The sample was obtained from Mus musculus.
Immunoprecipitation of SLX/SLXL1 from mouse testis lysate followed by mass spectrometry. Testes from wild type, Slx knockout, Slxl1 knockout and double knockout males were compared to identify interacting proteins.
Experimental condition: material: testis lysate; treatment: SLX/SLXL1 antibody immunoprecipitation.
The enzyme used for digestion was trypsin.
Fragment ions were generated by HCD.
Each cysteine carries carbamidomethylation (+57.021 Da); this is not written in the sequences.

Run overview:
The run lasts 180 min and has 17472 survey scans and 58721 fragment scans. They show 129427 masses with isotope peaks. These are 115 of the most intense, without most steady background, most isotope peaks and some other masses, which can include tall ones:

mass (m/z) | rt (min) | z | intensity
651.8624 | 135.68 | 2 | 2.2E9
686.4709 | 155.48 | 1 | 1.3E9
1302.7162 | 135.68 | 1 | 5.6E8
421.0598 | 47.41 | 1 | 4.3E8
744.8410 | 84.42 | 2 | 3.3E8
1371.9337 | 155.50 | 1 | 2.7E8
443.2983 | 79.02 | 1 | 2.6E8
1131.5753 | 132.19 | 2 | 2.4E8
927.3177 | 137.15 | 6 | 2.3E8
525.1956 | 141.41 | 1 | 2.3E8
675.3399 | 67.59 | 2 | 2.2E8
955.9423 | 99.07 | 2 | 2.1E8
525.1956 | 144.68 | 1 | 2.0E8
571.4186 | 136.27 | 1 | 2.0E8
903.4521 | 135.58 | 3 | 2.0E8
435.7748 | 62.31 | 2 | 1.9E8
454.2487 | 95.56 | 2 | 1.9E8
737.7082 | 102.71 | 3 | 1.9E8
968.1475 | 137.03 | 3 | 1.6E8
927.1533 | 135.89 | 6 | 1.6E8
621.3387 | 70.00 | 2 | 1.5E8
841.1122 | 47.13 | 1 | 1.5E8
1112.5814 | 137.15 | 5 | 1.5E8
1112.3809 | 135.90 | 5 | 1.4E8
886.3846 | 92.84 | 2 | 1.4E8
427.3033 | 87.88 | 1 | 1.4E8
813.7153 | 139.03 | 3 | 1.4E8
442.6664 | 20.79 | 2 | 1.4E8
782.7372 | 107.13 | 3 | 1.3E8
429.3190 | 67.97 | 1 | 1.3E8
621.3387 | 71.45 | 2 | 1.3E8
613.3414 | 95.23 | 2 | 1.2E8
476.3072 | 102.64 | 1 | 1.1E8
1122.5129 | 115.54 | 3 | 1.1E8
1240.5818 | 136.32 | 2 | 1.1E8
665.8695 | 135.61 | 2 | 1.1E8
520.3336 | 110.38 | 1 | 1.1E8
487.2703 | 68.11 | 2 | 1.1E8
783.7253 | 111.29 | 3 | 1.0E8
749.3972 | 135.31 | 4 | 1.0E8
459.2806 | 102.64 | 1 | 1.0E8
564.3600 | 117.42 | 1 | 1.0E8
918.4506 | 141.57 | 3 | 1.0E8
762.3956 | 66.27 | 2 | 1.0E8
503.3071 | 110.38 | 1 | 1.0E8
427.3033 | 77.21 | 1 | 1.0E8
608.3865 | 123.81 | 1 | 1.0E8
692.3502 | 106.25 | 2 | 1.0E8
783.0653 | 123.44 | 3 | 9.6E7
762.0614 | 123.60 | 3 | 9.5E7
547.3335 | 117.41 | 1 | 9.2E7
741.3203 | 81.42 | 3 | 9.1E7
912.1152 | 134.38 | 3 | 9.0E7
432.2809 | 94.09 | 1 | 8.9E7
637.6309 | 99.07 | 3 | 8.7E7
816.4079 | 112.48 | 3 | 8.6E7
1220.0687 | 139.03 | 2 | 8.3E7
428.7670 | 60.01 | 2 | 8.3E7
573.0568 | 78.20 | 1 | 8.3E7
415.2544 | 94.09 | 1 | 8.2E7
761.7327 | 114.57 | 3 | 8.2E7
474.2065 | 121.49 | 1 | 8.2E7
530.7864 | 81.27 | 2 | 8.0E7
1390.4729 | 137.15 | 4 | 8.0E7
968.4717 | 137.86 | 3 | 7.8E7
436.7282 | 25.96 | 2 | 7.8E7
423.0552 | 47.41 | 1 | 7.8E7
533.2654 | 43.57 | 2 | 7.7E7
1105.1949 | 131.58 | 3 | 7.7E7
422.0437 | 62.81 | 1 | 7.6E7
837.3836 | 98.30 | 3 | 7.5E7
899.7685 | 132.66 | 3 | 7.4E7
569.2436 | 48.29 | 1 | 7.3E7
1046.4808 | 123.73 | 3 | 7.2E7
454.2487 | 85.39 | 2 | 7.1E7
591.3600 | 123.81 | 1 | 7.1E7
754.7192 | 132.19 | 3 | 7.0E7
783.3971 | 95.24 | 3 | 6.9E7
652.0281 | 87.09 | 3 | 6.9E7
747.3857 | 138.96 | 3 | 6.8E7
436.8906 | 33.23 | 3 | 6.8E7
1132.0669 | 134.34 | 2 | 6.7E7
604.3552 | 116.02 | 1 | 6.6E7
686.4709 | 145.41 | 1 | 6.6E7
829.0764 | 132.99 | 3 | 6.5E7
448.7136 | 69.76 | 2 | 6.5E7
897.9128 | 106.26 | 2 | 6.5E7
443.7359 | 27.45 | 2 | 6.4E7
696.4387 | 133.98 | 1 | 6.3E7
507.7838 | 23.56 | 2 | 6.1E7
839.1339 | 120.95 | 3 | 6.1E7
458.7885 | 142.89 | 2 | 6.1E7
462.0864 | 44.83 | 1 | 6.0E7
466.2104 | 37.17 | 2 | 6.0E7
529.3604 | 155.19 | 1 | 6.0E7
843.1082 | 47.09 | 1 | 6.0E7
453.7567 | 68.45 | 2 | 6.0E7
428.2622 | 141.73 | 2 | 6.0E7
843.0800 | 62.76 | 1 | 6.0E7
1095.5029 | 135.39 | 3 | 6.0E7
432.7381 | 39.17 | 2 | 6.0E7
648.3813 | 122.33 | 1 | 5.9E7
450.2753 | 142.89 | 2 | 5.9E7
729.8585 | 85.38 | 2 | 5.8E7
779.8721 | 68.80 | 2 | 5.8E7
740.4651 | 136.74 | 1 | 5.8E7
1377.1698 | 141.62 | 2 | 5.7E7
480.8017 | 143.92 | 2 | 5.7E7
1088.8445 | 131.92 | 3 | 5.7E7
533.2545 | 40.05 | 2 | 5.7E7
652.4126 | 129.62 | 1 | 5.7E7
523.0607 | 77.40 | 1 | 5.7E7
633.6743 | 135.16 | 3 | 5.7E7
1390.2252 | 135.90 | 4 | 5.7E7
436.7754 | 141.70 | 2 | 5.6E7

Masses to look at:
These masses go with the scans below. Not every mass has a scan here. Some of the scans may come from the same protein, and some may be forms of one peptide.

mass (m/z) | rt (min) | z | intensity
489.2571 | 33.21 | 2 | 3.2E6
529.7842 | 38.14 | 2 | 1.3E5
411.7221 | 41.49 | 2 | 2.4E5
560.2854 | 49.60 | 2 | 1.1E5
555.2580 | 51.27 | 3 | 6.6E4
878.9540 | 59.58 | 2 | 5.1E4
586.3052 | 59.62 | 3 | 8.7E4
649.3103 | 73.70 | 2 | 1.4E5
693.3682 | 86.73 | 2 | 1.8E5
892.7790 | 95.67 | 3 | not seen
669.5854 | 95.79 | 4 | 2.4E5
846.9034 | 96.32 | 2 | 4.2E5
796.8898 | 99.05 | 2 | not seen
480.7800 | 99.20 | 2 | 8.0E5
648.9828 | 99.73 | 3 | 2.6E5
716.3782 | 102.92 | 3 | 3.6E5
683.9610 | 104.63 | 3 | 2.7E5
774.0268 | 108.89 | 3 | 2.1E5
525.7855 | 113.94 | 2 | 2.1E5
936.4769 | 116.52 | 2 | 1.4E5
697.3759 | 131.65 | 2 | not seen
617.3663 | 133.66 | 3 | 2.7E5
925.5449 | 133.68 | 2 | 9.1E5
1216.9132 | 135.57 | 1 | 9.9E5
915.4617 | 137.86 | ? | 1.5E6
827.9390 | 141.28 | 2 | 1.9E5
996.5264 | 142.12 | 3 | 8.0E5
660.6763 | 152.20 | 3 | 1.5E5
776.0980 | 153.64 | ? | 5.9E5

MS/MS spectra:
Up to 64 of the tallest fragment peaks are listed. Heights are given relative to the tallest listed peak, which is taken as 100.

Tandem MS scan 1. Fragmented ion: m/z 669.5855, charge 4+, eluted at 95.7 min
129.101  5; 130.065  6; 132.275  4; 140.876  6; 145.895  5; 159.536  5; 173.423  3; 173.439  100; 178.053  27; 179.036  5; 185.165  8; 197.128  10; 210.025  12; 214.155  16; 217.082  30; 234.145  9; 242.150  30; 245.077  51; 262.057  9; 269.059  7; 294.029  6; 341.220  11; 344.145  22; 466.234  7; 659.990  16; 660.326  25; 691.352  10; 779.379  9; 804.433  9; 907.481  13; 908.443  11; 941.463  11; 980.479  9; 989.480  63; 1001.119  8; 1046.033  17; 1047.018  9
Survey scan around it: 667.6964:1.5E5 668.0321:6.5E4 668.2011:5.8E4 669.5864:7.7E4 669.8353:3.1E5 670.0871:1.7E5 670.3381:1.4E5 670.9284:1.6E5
Candidate peptides:
1) DEVIQIPTVEKEEEKESDELTSK (prob. 0.90)
Source protein: Kinesin-like protein KIF2B (Kif2b, Q8C0N1)
Explained peaks: [(989.48, "y17++"), (245.08, "b2"), (217.08, "a2"), (660.33, "y17+++ 13C"), (344.15, "b3"), (659.99, "y17+++"), (341.22, "int VIQ"), (980.48, "y17-H2O++"), (234.15, "y2"), (779.38, "y7"), (129.10, "y1-H2O")]

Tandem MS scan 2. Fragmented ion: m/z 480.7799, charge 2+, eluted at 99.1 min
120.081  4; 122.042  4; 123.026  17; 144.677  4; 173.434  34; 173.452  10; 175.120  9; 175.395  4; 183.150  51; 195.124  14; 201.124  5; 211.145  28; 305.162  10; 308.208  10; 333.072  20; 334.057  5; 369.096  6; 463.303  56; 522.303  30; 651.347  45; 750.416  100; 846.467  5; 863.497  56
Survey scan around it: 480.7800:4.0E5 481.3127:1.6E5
Candidate peptides:
1) PLVESIFR (prob. 0.99)
Source protein: Kinesin-like protein KIF2B (Kif2b, Q8C0N1)
Explained peaks: [(750.42, "y6"), (863.50, "y7"), (183.15, "a2"), (651.35, "y5"), (522.30, "y4"), (211.15, "b2"), (305.16, "y2-NH3"), (175.12, "y1"), (846.47, "y7-NH3"), (201.12, "int SI"), (120.08, "immonium F")]

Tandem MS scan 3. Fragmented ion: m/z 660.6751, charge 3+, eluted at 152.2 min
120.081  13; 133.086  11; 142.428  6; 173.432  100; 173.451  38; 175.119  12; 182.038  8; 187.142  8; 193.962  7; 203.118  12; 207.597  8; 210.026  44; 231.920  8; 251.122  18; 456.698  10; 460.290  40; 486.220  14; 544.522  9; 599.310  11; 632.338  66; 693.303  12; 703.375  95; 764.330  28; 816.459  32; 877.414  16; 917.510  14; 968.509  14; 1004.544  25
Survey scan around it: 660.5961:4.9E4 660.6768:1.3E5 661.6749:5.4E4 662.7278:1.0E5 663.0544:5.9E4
Candidate peptides:
1) FMDDIAALVSTIAGDVVSR (prob. 0.99)
Source protein: Dedicator of cytokinesis protein 7 (Dock7, Q8R1A4)
Explained peaks: [(703.38, "y7"), (632.34, "y6"), (460.29, "y4"), (816.46, "y8"), (764.33, "b7"), (1004.54, "y10"), (251.12, "a2"), (877.41, "b8"), (917.51, "y9"), (120.08, "immonium F"), (175.12, "y1")]

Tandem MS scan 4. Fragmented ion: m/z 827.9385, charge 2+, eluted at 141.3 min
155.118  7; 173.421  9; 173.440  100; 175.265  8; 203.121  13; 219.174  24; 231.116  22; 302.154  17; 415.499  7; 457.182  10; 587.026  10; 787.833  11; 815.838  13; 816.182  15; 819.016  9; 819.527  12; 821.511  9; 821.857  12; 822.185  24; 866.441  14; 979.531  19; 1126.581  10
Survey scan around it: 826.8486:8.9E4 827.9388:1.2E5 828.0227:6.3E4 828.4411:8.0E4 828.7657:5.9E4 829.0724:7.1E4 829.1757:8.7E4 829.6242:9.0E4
Candidate peptides:
1) VMALNFIQEMALFK (prob. 0.90)
Source protein: Centrosomal protein of 104 kDa (Cep104, Q80V31)
Explained peaks: [(231.12, "b2"), (979.53, "y8"), (302.15, "b3"), (866.44, "y7"), (203.12, "a2"), (1126.58, "y9")]

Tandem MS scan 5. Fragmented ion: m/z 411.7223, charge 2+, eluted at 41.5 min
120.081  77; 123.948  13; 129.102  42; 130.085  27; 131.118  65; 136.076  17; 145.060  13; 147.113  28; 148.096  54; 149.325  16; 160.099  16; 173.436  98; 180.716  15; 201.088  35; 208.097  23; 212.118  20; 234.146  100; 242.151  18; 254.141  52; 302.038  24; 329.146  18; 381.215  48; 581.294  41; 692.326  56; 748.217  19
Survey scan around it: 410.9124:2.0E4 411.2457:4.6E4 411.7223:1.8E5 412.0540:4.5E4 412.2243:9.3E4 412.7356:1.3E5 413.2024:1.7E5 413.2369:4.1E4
Candidate peptides:
1) LQEAFSK (prob. 0.70)
Source protein: Dedicator of cytokinesis protein 7 (Dock7, Q8R1A4) (or a close relative), if the peptide is right
Explained peaks: [(234.15, "y2"), (120.08, "immonium F"), (692.33, "y6-NH3"), (381.22, "y3"), (129.10, "y1-H2O"), (581.29, "y5"), (201.09, "int EA"), (147.11, "y1"), (130.09, "y1-NH3"), (329.15, "int QEA"), (242.15, "b2")]

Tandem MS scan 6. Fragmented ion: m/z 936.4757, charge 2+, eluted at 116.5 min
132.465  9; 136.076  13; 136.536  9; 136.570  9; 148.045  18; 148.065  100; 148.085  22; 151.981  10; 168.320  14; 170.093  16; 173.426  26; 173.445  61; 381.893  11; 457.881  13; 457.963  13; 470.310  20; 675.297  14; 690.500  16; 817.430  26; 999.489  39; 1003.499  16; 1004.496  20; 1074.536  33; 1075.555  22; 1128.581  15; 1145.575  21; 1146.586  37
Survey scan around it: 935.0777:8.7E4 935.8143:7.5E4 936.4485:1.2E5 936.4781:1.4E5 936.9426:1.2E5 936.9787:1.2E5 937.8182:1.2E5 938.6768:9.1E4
Candidate peptides:
1) GVQGASNLAAWSMEPVVR (prob. 0.90)
Source protein: Perilipin-1 (Plin1, Q8CGN5)
Explained peaks: [(1074.54, "y9"), (817.43, "y7"), (1145.58, "y10"), (470.31, "y4"), (1004.50, "y8 13C"), (1003.50, "y8")]

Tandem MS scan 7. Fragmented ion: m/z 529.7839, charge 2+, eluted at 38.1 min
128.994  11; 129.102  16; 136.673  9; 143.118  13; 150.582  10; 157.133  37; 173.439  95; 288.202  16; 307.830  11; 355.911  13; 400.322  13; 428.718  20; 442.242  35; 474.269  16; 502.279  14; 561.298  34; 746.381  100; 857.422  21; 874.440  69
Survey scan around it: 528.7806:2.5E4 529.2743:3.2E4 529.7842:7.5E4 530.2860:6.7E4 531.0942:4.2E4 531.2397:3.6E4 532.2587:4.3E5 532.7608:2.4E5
Candidate peptides:
1) ALQGQSGELR (prob. 0.99)
Source protein: Centrosomal protein of 104 kDa (Cep104, Q80V31)
Explained peaks: [(746.38, "y7"), (874.44, "y8"), (157.13, "a2"), (561.30, "y5"), (857.42, "y8-NH3"), (428.72, "y8-H2O++"), (474.27, "y4"), (288.20, "y2")]

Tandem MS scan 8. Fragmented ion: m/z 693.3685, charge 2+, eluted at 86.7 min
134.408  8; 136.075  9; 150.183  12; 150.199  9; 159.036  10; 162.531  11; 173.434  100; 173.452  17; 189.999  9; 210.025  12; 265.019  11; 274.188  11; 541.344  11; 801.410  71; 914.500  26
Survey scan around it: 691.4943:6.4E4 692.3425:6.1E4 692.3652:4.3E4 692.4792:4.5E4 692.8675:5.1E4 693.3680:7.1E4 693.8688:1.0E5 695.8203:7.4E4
Candidate peptides:
1) IDGSVLPTEAEVR (prob. 0.90)
Source protein: Centrosomal protein of 104 kDa (Cep104, Q80V31)
Explained peaks: [(801.41, "y7"), (914.50, "y8"), (274.19, "y2")]

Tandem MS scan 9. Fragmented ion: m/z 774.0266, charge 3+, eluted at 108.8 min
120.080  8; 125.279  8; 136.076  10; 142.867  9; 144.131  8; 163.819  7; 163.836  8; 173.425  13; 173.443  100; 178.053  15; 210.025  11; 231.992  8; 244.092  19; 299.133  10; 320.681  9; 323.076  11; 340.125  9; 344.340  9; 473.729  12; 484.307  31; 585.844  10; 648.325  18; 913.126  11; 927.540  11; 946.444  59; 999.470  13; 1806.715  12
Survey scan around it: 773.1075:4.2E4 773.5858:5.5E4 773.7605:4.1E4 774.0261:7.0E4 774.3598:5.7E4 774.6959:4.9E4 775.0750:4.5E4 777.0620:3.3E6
Candidate peptides:
1) NETPSGDSQTLMIPSNPCLMK (prob. 0.60)
Source protein: Kinesin-like protein KIF2B (Kif2b, Q8C0N1), if the peptide is right
Explained peaks: [(946.44, "y8"), (244.09, "b2"), (648.33, "y5"), (473.73, "y8++"), (299.13, "int PSN")]

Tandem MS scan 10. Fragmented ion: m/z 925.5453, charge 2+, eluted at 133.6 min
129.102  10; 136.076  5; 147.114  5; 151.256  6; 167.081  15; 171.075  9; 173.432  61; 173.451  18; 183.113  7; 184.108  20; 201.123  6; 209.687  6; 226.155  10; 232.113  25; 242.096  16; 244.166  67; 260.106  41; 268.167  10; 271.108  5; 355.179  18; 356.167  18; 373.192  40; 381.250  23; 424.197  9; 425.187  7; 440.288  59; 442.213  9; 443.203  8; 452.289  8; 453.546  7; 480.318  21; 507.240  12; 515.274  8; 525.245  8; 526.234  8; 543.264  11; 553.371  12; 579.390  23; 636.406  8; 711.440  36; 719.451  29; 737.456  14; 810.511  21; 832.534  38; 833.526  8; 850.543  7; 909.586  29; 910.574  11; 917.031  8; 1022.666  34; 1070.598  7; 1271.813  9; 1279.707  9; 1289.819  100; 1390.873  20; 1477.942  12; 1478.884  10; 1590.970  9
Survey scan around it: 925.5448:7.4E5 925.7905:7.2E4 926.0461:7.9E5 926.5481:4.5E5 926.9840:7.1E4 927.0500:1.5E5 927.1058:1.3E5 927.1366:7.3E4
Candidate peptides:
1) QMLSTPGIIVVGTIPVPK (prob. 0.99)
Source protein: Cancer-related nucleoside-triphosphatase homolog (Ntpcr, Q9CQA9)
Explained peaks: [(1289.82, "y13"), (244.17, "y2"), (440.29, "y4"), (260.11, "b2"), (373.19, "b3"), (711.44, "y7"), (1022.67, "y10"), (909.59, "y9"), (232.11, "a2"), (381.25, "int PGII"), (579.39, "int PGIIVV"), (480.32, "int PGIIV"), (810.51, "y8"), (1390.87, "y14"), (356.17, "b3-NH3"), (355.18, "b3-H2O"), (242.10, "b2-H2O"), (553.37, "y5"), (543.26, "b5-H2O"), (268.17, "int PGI"), (129.10, "y1-H2O"), (226.16, "y2-H2O"), (1590.97, "y16"), (1271.81, "y13-H2O"), (442.21, "b4-H2O"), (1279.71, "b13-H2O"), (636.41, "y6-H2O"), (443.20, "b4-NH3"), (917.03, "parent-NH3++"), (183.11, "int LS-H2O"), (201.12, "int LS"), (147.11, "y1")]

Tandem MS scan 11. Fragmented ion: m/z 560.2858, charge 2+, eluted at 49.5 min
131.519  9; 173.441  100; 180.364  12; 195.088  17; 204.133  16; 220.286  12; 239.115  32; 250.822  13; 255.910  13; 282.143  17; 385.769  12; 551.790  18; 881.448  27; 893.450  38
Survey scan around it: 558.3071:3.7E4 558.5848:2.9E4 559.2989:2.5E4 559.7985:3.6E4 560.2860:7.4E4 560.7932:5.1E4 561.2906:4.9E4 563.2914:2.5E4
Candidate peptides:
1) THTMGGAFLGK (prob. 0.60)
Source protein: Kinesin-like protein KIF2B (Kif2b, Q8C0N1), if the peptide is right
Explained peaks: [(239.12, "b2"), (881.45, "y9"), (204.13, "y2")]

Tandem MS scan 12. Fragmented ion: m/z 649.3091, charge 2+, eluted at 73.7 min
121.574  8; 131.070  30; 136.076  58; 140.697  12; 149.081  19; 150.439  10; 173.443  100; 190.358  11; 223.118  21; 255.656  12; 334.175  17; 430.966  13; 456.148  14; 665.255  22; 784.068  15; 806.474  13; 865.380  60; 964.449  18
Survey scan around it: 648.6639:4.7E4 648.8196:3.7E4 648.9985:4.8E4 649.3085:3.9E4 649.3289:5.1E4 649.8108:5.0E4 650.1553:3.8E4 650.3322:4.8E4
Candidate peptides:
1) LGYVSLCDNEK (prob. 0.90)
Source protein: Centrosomal protein of 104 kDa (Cep104, Q80V31)
Explained peaks: [(865.38, "y7"), (136.08, "immonium Y"), (665.26, "y5"), (964.45, "y8"), (334.18, "b3")]

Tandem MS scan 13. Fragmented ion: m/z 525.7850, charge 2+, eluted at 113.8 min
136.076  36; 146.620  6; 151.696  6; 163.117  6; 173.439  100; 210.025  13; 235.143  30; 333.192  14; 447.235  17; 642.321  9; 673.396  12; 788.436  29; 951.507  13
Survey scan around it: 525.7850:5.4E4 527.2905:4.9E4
Candidate peptides:
1) VYDLLNWK (prob. 0.99)
Source protein: Kinesin-like protein KIF2B (Kif2b, Q8C0N1)
Explained peaks: [(136.08, "immonium Y"), (235.14, "a2"), (788.44, "y6"), (447.24, "y3"), (333.19, "y2"), (951.51, "y7"), (673.40, "y5")]

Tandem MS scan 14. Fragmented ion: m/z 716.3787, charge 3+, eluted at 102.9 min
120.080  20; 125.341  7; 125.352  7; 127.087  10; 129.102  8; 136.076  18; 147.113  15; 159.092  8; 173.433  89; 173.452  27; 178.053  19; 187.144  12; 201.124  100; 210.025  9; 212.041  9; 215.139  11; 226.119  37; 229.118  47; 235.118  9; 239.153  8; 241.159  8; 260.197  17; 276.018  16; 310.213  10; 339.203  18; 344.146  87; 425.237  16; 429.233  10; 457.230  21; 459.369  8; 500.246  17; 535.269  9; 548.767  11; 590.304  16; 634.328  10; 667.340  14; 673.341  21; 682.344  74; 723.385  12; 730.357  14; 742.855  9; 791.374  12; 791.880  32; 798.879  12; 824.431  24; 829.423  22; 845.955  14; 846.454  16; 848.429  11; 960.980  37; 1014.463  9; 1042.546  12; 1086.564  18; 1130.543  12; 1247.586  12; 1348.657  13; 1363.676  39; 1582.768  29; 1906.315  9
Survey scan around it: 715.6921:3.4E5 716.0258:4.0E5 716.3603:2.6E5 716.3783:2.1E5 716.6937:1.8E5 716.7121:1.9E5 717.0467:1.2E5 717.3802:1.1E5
Candidate peptides:
1) DLDIITIPSHNVVMVHESK (prob. 0.99)
Source protein: Kinesin-like protein KIF2B (Kif2b, Q8C0N1)
Explained peaks: [(201.12, "a2"), (344.15, "b3"), (682.34, "y12++"), (229.12, "b2"), (1363.68, "y12"), (824.43, "b15++"), (829.42, "y7"), (457.23, "b4"), (673.34, "y12-H2O++"), (500.25, "y4"), (590.30, "y10++"), (846.45, "y15++ 13C"), (147.11, "y1"), (845.96, "y15++"), (730.36, "y6"), (1042.55, "y9"), (187.14, "int IT-CO"), (215.14, "int IT"), (429.23, "a4"), (634.33, "int PSHNVV"), (129.10, "y1-H2O")]

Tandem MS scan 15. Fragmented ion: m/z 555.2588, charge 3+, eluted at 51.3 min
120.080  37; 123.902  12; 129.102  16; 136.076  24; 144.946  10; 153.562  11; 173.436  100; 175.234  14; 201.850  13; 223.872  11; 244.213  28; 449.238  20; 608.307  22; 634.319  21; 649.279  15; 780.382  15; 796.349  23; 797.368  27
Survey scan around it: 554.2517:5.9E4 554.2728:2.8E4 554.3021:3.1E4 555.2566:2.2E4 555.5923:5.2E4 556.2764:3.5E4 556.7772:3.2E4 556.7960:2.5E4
Candidate peptides:
1) KGMATCFAYGQTGSGK (prob. 0.90)
Source protein: Kinesin-like protein KIF2B (Kif2b, Q8C0N1)
Explained peaks: [(120.08, "immonium F"), (797.37, "y8"), (136.08, "immonium Y"), (796.35, "b7"), (634.32, "y7"), (449.24, "y5"), (129.10, "y1-H2O"), (649.28, "b6")]

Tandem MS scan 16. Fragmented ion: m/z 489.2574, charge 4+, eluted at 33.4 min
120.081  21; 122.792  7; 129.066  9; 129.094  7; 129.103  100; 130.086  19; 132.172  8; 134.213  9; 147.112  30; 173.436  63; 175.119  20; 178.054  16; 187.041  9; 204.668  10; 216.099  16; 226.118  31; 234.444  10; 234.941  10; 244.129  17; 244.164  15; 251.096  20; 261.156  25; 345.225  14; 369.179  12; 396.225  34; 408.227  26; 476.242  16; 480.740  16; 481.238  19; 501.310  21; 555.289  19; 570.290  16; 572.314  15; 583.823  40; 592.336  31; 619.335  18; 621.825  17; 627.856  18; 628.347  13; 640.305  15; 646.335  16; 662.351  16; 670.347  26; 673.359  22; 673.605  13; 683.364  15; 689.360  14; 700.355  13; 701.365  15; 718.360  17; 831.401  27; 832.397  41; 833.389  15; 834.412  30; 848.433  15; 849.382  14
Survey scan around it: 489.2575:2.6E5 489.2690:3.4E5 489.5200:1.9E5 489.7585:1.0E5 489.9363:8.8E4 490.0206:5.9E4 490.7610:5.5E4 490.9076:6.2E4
Candidate peptides: no peptide assigned

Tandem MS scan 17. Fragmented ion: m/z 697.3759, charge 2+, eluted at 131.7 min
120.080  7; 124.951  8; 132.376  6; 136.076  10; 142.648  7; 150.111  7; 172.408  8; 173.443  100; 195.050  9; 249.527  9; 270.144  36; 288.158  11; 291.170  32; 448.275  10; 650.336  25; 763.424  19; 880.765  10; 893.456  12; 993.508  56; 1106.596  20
Candidate peptides:
1) SSLLTELSDSLTK (prob. 0.90)
Source protein: Protein UXT (Uxt, Q9WTZ0)
Explained peaks: [(993.51, "y9"), (270.14, "b3-H2O"), (650.34, "y6"), (1106.60, "y10"), (763.42, "y7"), (288.16, "b3"), (448.28, "y4")]

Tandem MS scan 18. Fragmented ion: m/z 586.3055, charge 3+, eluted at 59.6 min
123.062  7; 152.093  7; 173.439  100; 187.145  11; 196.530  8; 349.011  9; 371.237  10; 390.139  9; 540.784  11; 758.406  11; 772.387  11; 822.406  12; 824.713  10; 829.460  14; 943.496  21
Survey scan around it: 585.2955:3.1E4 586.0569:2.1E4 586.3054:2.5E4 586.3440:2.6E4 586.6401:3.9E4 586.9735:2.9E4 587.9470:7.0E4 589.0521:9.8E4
Candidate peptides:
1) ITGLEYHNAGTQTVPR (prob. 0.90)
Source protein: IQ motif and ubiquitin-like domain-containing protein (Iqub, Q8CDK3)
Explained peaks: [(943.50, "y9"), (829.46, "y8"), (822.41, "y15++"), (540.78, "y10++"), (187.15, "a2"), (758.41, "y7"), (371.24, "y3")]

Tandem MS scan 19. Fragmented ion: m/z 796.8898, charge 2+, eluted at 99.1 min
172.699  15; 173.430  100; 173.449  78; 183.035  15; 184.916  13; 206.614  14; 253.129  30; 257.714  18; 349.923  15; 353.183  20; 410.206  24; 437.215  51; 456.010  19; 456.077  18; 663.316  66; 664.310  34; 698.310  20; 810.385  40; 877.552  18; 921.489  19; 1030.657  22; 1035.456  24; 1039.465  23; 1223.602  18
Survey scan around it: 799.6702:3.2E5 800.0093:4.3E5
Candidate peptides:
1) ELQGLQNFPEPSPH (prob. 0.90)
Source protein: Protein UXT (Uxt, Q9WTZ0)
Explained peaks: [(663.32, "y6"), (437.22, "y4"), (810.39, "y7"), (253.13, "y2"), (410.21, "b4-H2O"), (1035.46, "y9-NH3"), (353.18, "b3-H2O")]

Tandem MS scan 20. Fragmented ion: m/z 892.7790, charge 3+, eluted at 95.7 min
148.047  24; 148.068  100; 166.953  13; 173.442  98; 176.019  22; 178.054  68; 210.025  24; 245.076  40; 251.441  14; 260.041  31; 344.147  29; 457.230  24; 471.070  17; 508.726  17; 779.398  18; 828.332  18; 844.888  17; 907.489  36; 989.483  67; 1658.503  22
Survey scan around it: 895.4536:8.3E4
Candidate peptides:
1) DEVIQIPTVEKEEEKESDELTSK selected as M+1 (prob. 0.60)
Source protein: Kinesin-like protein KIF2B (Kif2b, Q8C0N1), if the peptide is right
Explained peaks: [(989.48, "y17++"), (245.08, "b2"), (344.15, "b3"), (457.23, "b4")]

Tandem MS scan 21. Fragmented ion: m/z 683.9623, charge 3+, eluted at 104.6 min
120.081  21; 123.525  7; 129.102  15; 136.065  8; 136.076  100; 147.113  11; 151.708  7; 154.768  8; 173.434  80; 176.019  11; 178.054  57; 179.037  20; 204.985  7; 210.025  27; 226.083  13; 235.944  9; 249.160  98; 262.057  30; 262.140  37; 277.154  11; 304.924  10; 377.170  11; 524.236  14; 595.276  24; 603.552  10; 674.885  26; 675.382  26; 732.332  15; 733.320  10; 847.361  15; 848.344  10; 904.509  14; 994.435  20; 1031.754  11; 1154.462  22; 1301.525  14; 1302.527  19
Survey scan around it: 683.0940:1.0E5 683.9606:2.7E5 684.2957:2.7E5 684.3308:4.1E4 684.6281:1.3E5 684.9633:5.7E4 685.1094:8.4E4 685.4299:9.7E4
Candidate peptides:
1) YLENQTFCFDHAFDDK (prob. 0.99)
Source protein: Kinesin-like protein KIF2B (Kif2b, Q8C0N1)
Explained peaks: [(136.08, "immonium Y"), (249.16, "a2"), (262.14, "y2"), (595.28, "y5"), (1154.46, "y9"), (120.08, "immonium F"), (994.44, "y8"), (1302.53, "y10 13C"), (847.36, "y7"), (732.33, "y6"), (129.10, "y1-H2O"), (524.24, "y4"), (1301.53, "y10"), (147.11, "y1"), (377.17, "y3"), (277.15, "b2")]

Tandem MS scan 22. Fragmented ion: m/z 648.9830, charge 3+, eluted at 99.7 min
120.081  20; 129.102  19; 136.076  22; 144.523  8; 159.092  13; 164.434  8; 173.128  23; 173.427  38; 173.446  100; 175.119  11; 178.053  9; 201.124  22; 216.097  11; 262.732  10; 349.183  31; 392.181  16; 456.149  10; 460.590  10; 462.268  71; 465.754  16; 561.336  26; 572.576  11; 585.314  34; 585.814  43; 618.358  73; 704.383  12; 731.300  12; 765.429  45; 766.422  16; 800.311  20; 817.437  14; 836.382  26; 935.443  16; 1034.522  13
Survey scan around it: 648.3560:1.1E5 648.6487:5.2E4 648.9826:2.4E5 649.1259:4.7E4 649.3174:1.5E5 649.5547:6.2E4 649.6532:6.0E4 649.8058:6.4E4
Candidate peptides: no confident match

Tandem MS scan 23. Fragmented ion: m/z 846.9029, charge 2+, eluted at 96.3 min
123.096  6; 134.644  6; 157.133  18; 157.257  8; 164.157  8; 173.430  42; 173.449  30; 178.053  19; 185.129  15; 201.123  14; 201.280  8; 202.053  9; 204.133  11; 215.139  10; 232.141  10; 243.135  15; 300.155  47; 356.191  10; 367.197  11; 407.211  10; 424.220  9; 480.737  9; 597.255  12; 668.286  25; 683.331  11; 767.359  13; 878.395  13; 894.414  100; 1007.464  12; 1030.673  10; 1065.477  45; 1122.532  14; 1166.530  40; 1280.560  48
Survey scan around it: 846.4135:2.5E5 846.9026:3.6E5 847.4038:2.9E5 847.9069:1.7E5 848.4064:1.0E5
Candidate peptides:
1) ALDINTGNPNFETMR (prob. 0.99)
Source protein: Kinesin-like protein KIF2B (Kif2b, Q8C0N1)
Explained peaks: [(894.41, "y7"), (1280.56, "y11"), (300.16, "b3"), (1065.48, "y9"), (1166.53, "y10"), (157.13, "a2"), (185.13, "b2"), (683.33, "y5"), (407.21, "y3")]
Probably mixed in: ELAQQVQQVADDYGK, charge 2, m/z 846.42; its peaks: y2 204.13, b2 243.14, y3 367.20, y5 597.26, y6 668.29, y7 767.36

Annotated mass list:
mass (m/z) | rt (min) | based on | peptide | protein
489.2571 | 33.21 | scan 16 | unlabelled | -
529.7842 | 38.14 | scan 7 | ALQGQSGELR | Cep104
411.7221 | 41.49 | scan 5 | LQEAFSK (uncertain) | Dock7 (or a close relative), if the peptide is right
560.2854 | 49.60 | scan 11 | THTMGGAFLGK (uncertain) | Kif2b, if the peptide is right
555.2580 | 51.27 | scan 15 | KGMATCFAYGQTGSGK | Kif2b
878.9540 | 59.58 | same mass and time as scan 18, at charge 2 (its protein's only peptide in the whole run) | ITGLEYHNAGTQTVPR | Iqub (rests on one peptide)
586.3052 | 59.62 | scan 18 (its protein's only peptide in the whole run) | ITGLEYHNAGTQTVPR | Iqub (rests on one peptide)
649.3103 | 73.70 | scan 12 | LGYVSLCDNEK | Cep104
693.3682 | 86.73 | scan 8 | IDGSVLPTEAEVR | Cep104
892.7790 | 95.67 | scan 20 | DEVIQIPTVEKEEEKESDELTSK selected as M+1 (uncertain) | Kif2b, if the peptide is right
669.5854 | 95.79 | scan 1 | DEVIQIPTVEKEEEKESDELTSK | Kif2b
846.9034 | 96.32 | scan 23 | ALDINTGNPNFETMR | Kif2b
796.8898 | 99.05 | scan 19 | ELQGLQNFPEPSPH | Uxt
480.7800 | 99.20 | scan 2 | PLVESIFR | Kif2b
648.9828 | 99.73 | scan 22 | unlabelled | -
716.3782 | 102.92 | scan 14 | DLDIITIPSHNVVMVHESK | Kif2b
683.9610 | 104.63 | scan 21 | YLENQTFCFDHAFDDK | Kif2b
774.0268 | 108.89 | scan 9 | NETPSGDSQTLMIPSNPCLMK (uncertain) | Kif2b, if the peptide is right
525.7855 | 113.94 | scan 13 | VYDLLNWK | Kif2b
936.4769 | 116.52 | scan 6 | GVQGASNLAAWSMEPVVR | Plin1
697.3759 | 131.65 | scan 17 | SSLLTELSDSLTK | Uxt
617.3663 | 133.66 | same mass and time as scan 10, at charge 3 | QMLSTPGIIVVGTIPVPK | Ntpcr
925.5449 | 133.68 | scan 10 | QMLSTPGIIVVGTIPVPK | Ntpcr
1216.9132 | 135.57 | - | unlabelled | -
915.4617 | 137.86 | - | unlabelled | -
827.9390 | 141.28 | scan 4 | VMALNFIQEMALFK | Cep104
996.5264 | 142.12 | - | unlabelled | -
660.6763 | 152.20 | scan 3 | FMDDIAALVSTIAGDVVSR | Dock7
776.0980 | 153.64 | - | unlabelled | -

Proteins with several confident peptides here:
- Scans 1, 2, 13, 14, 15, 21 and 23: 7 peptides of Kinesin-like protein KIF2B (Kif2b, Q8C0N1). These scans cover residues 175-189, 232-250, 258-273, 286-309, 364-371 and 579-601 of its 668 residues. Scans 9, 11 and 20 may belong here too.
- Scans 4, 7, 8 and 12: 4 peptides of Centrosomal protein of 104 kDa (Cep104, Q80V31). These scans cover residues 95-105, 545-558, 670-682 and 702-711 of its 926 residues.
- Scans 17 and 19: 2 peptides of Protein UXT (Uxt, Q9WTZ0). These scans cover residues 114-126 and 144-157 of its 157 residues.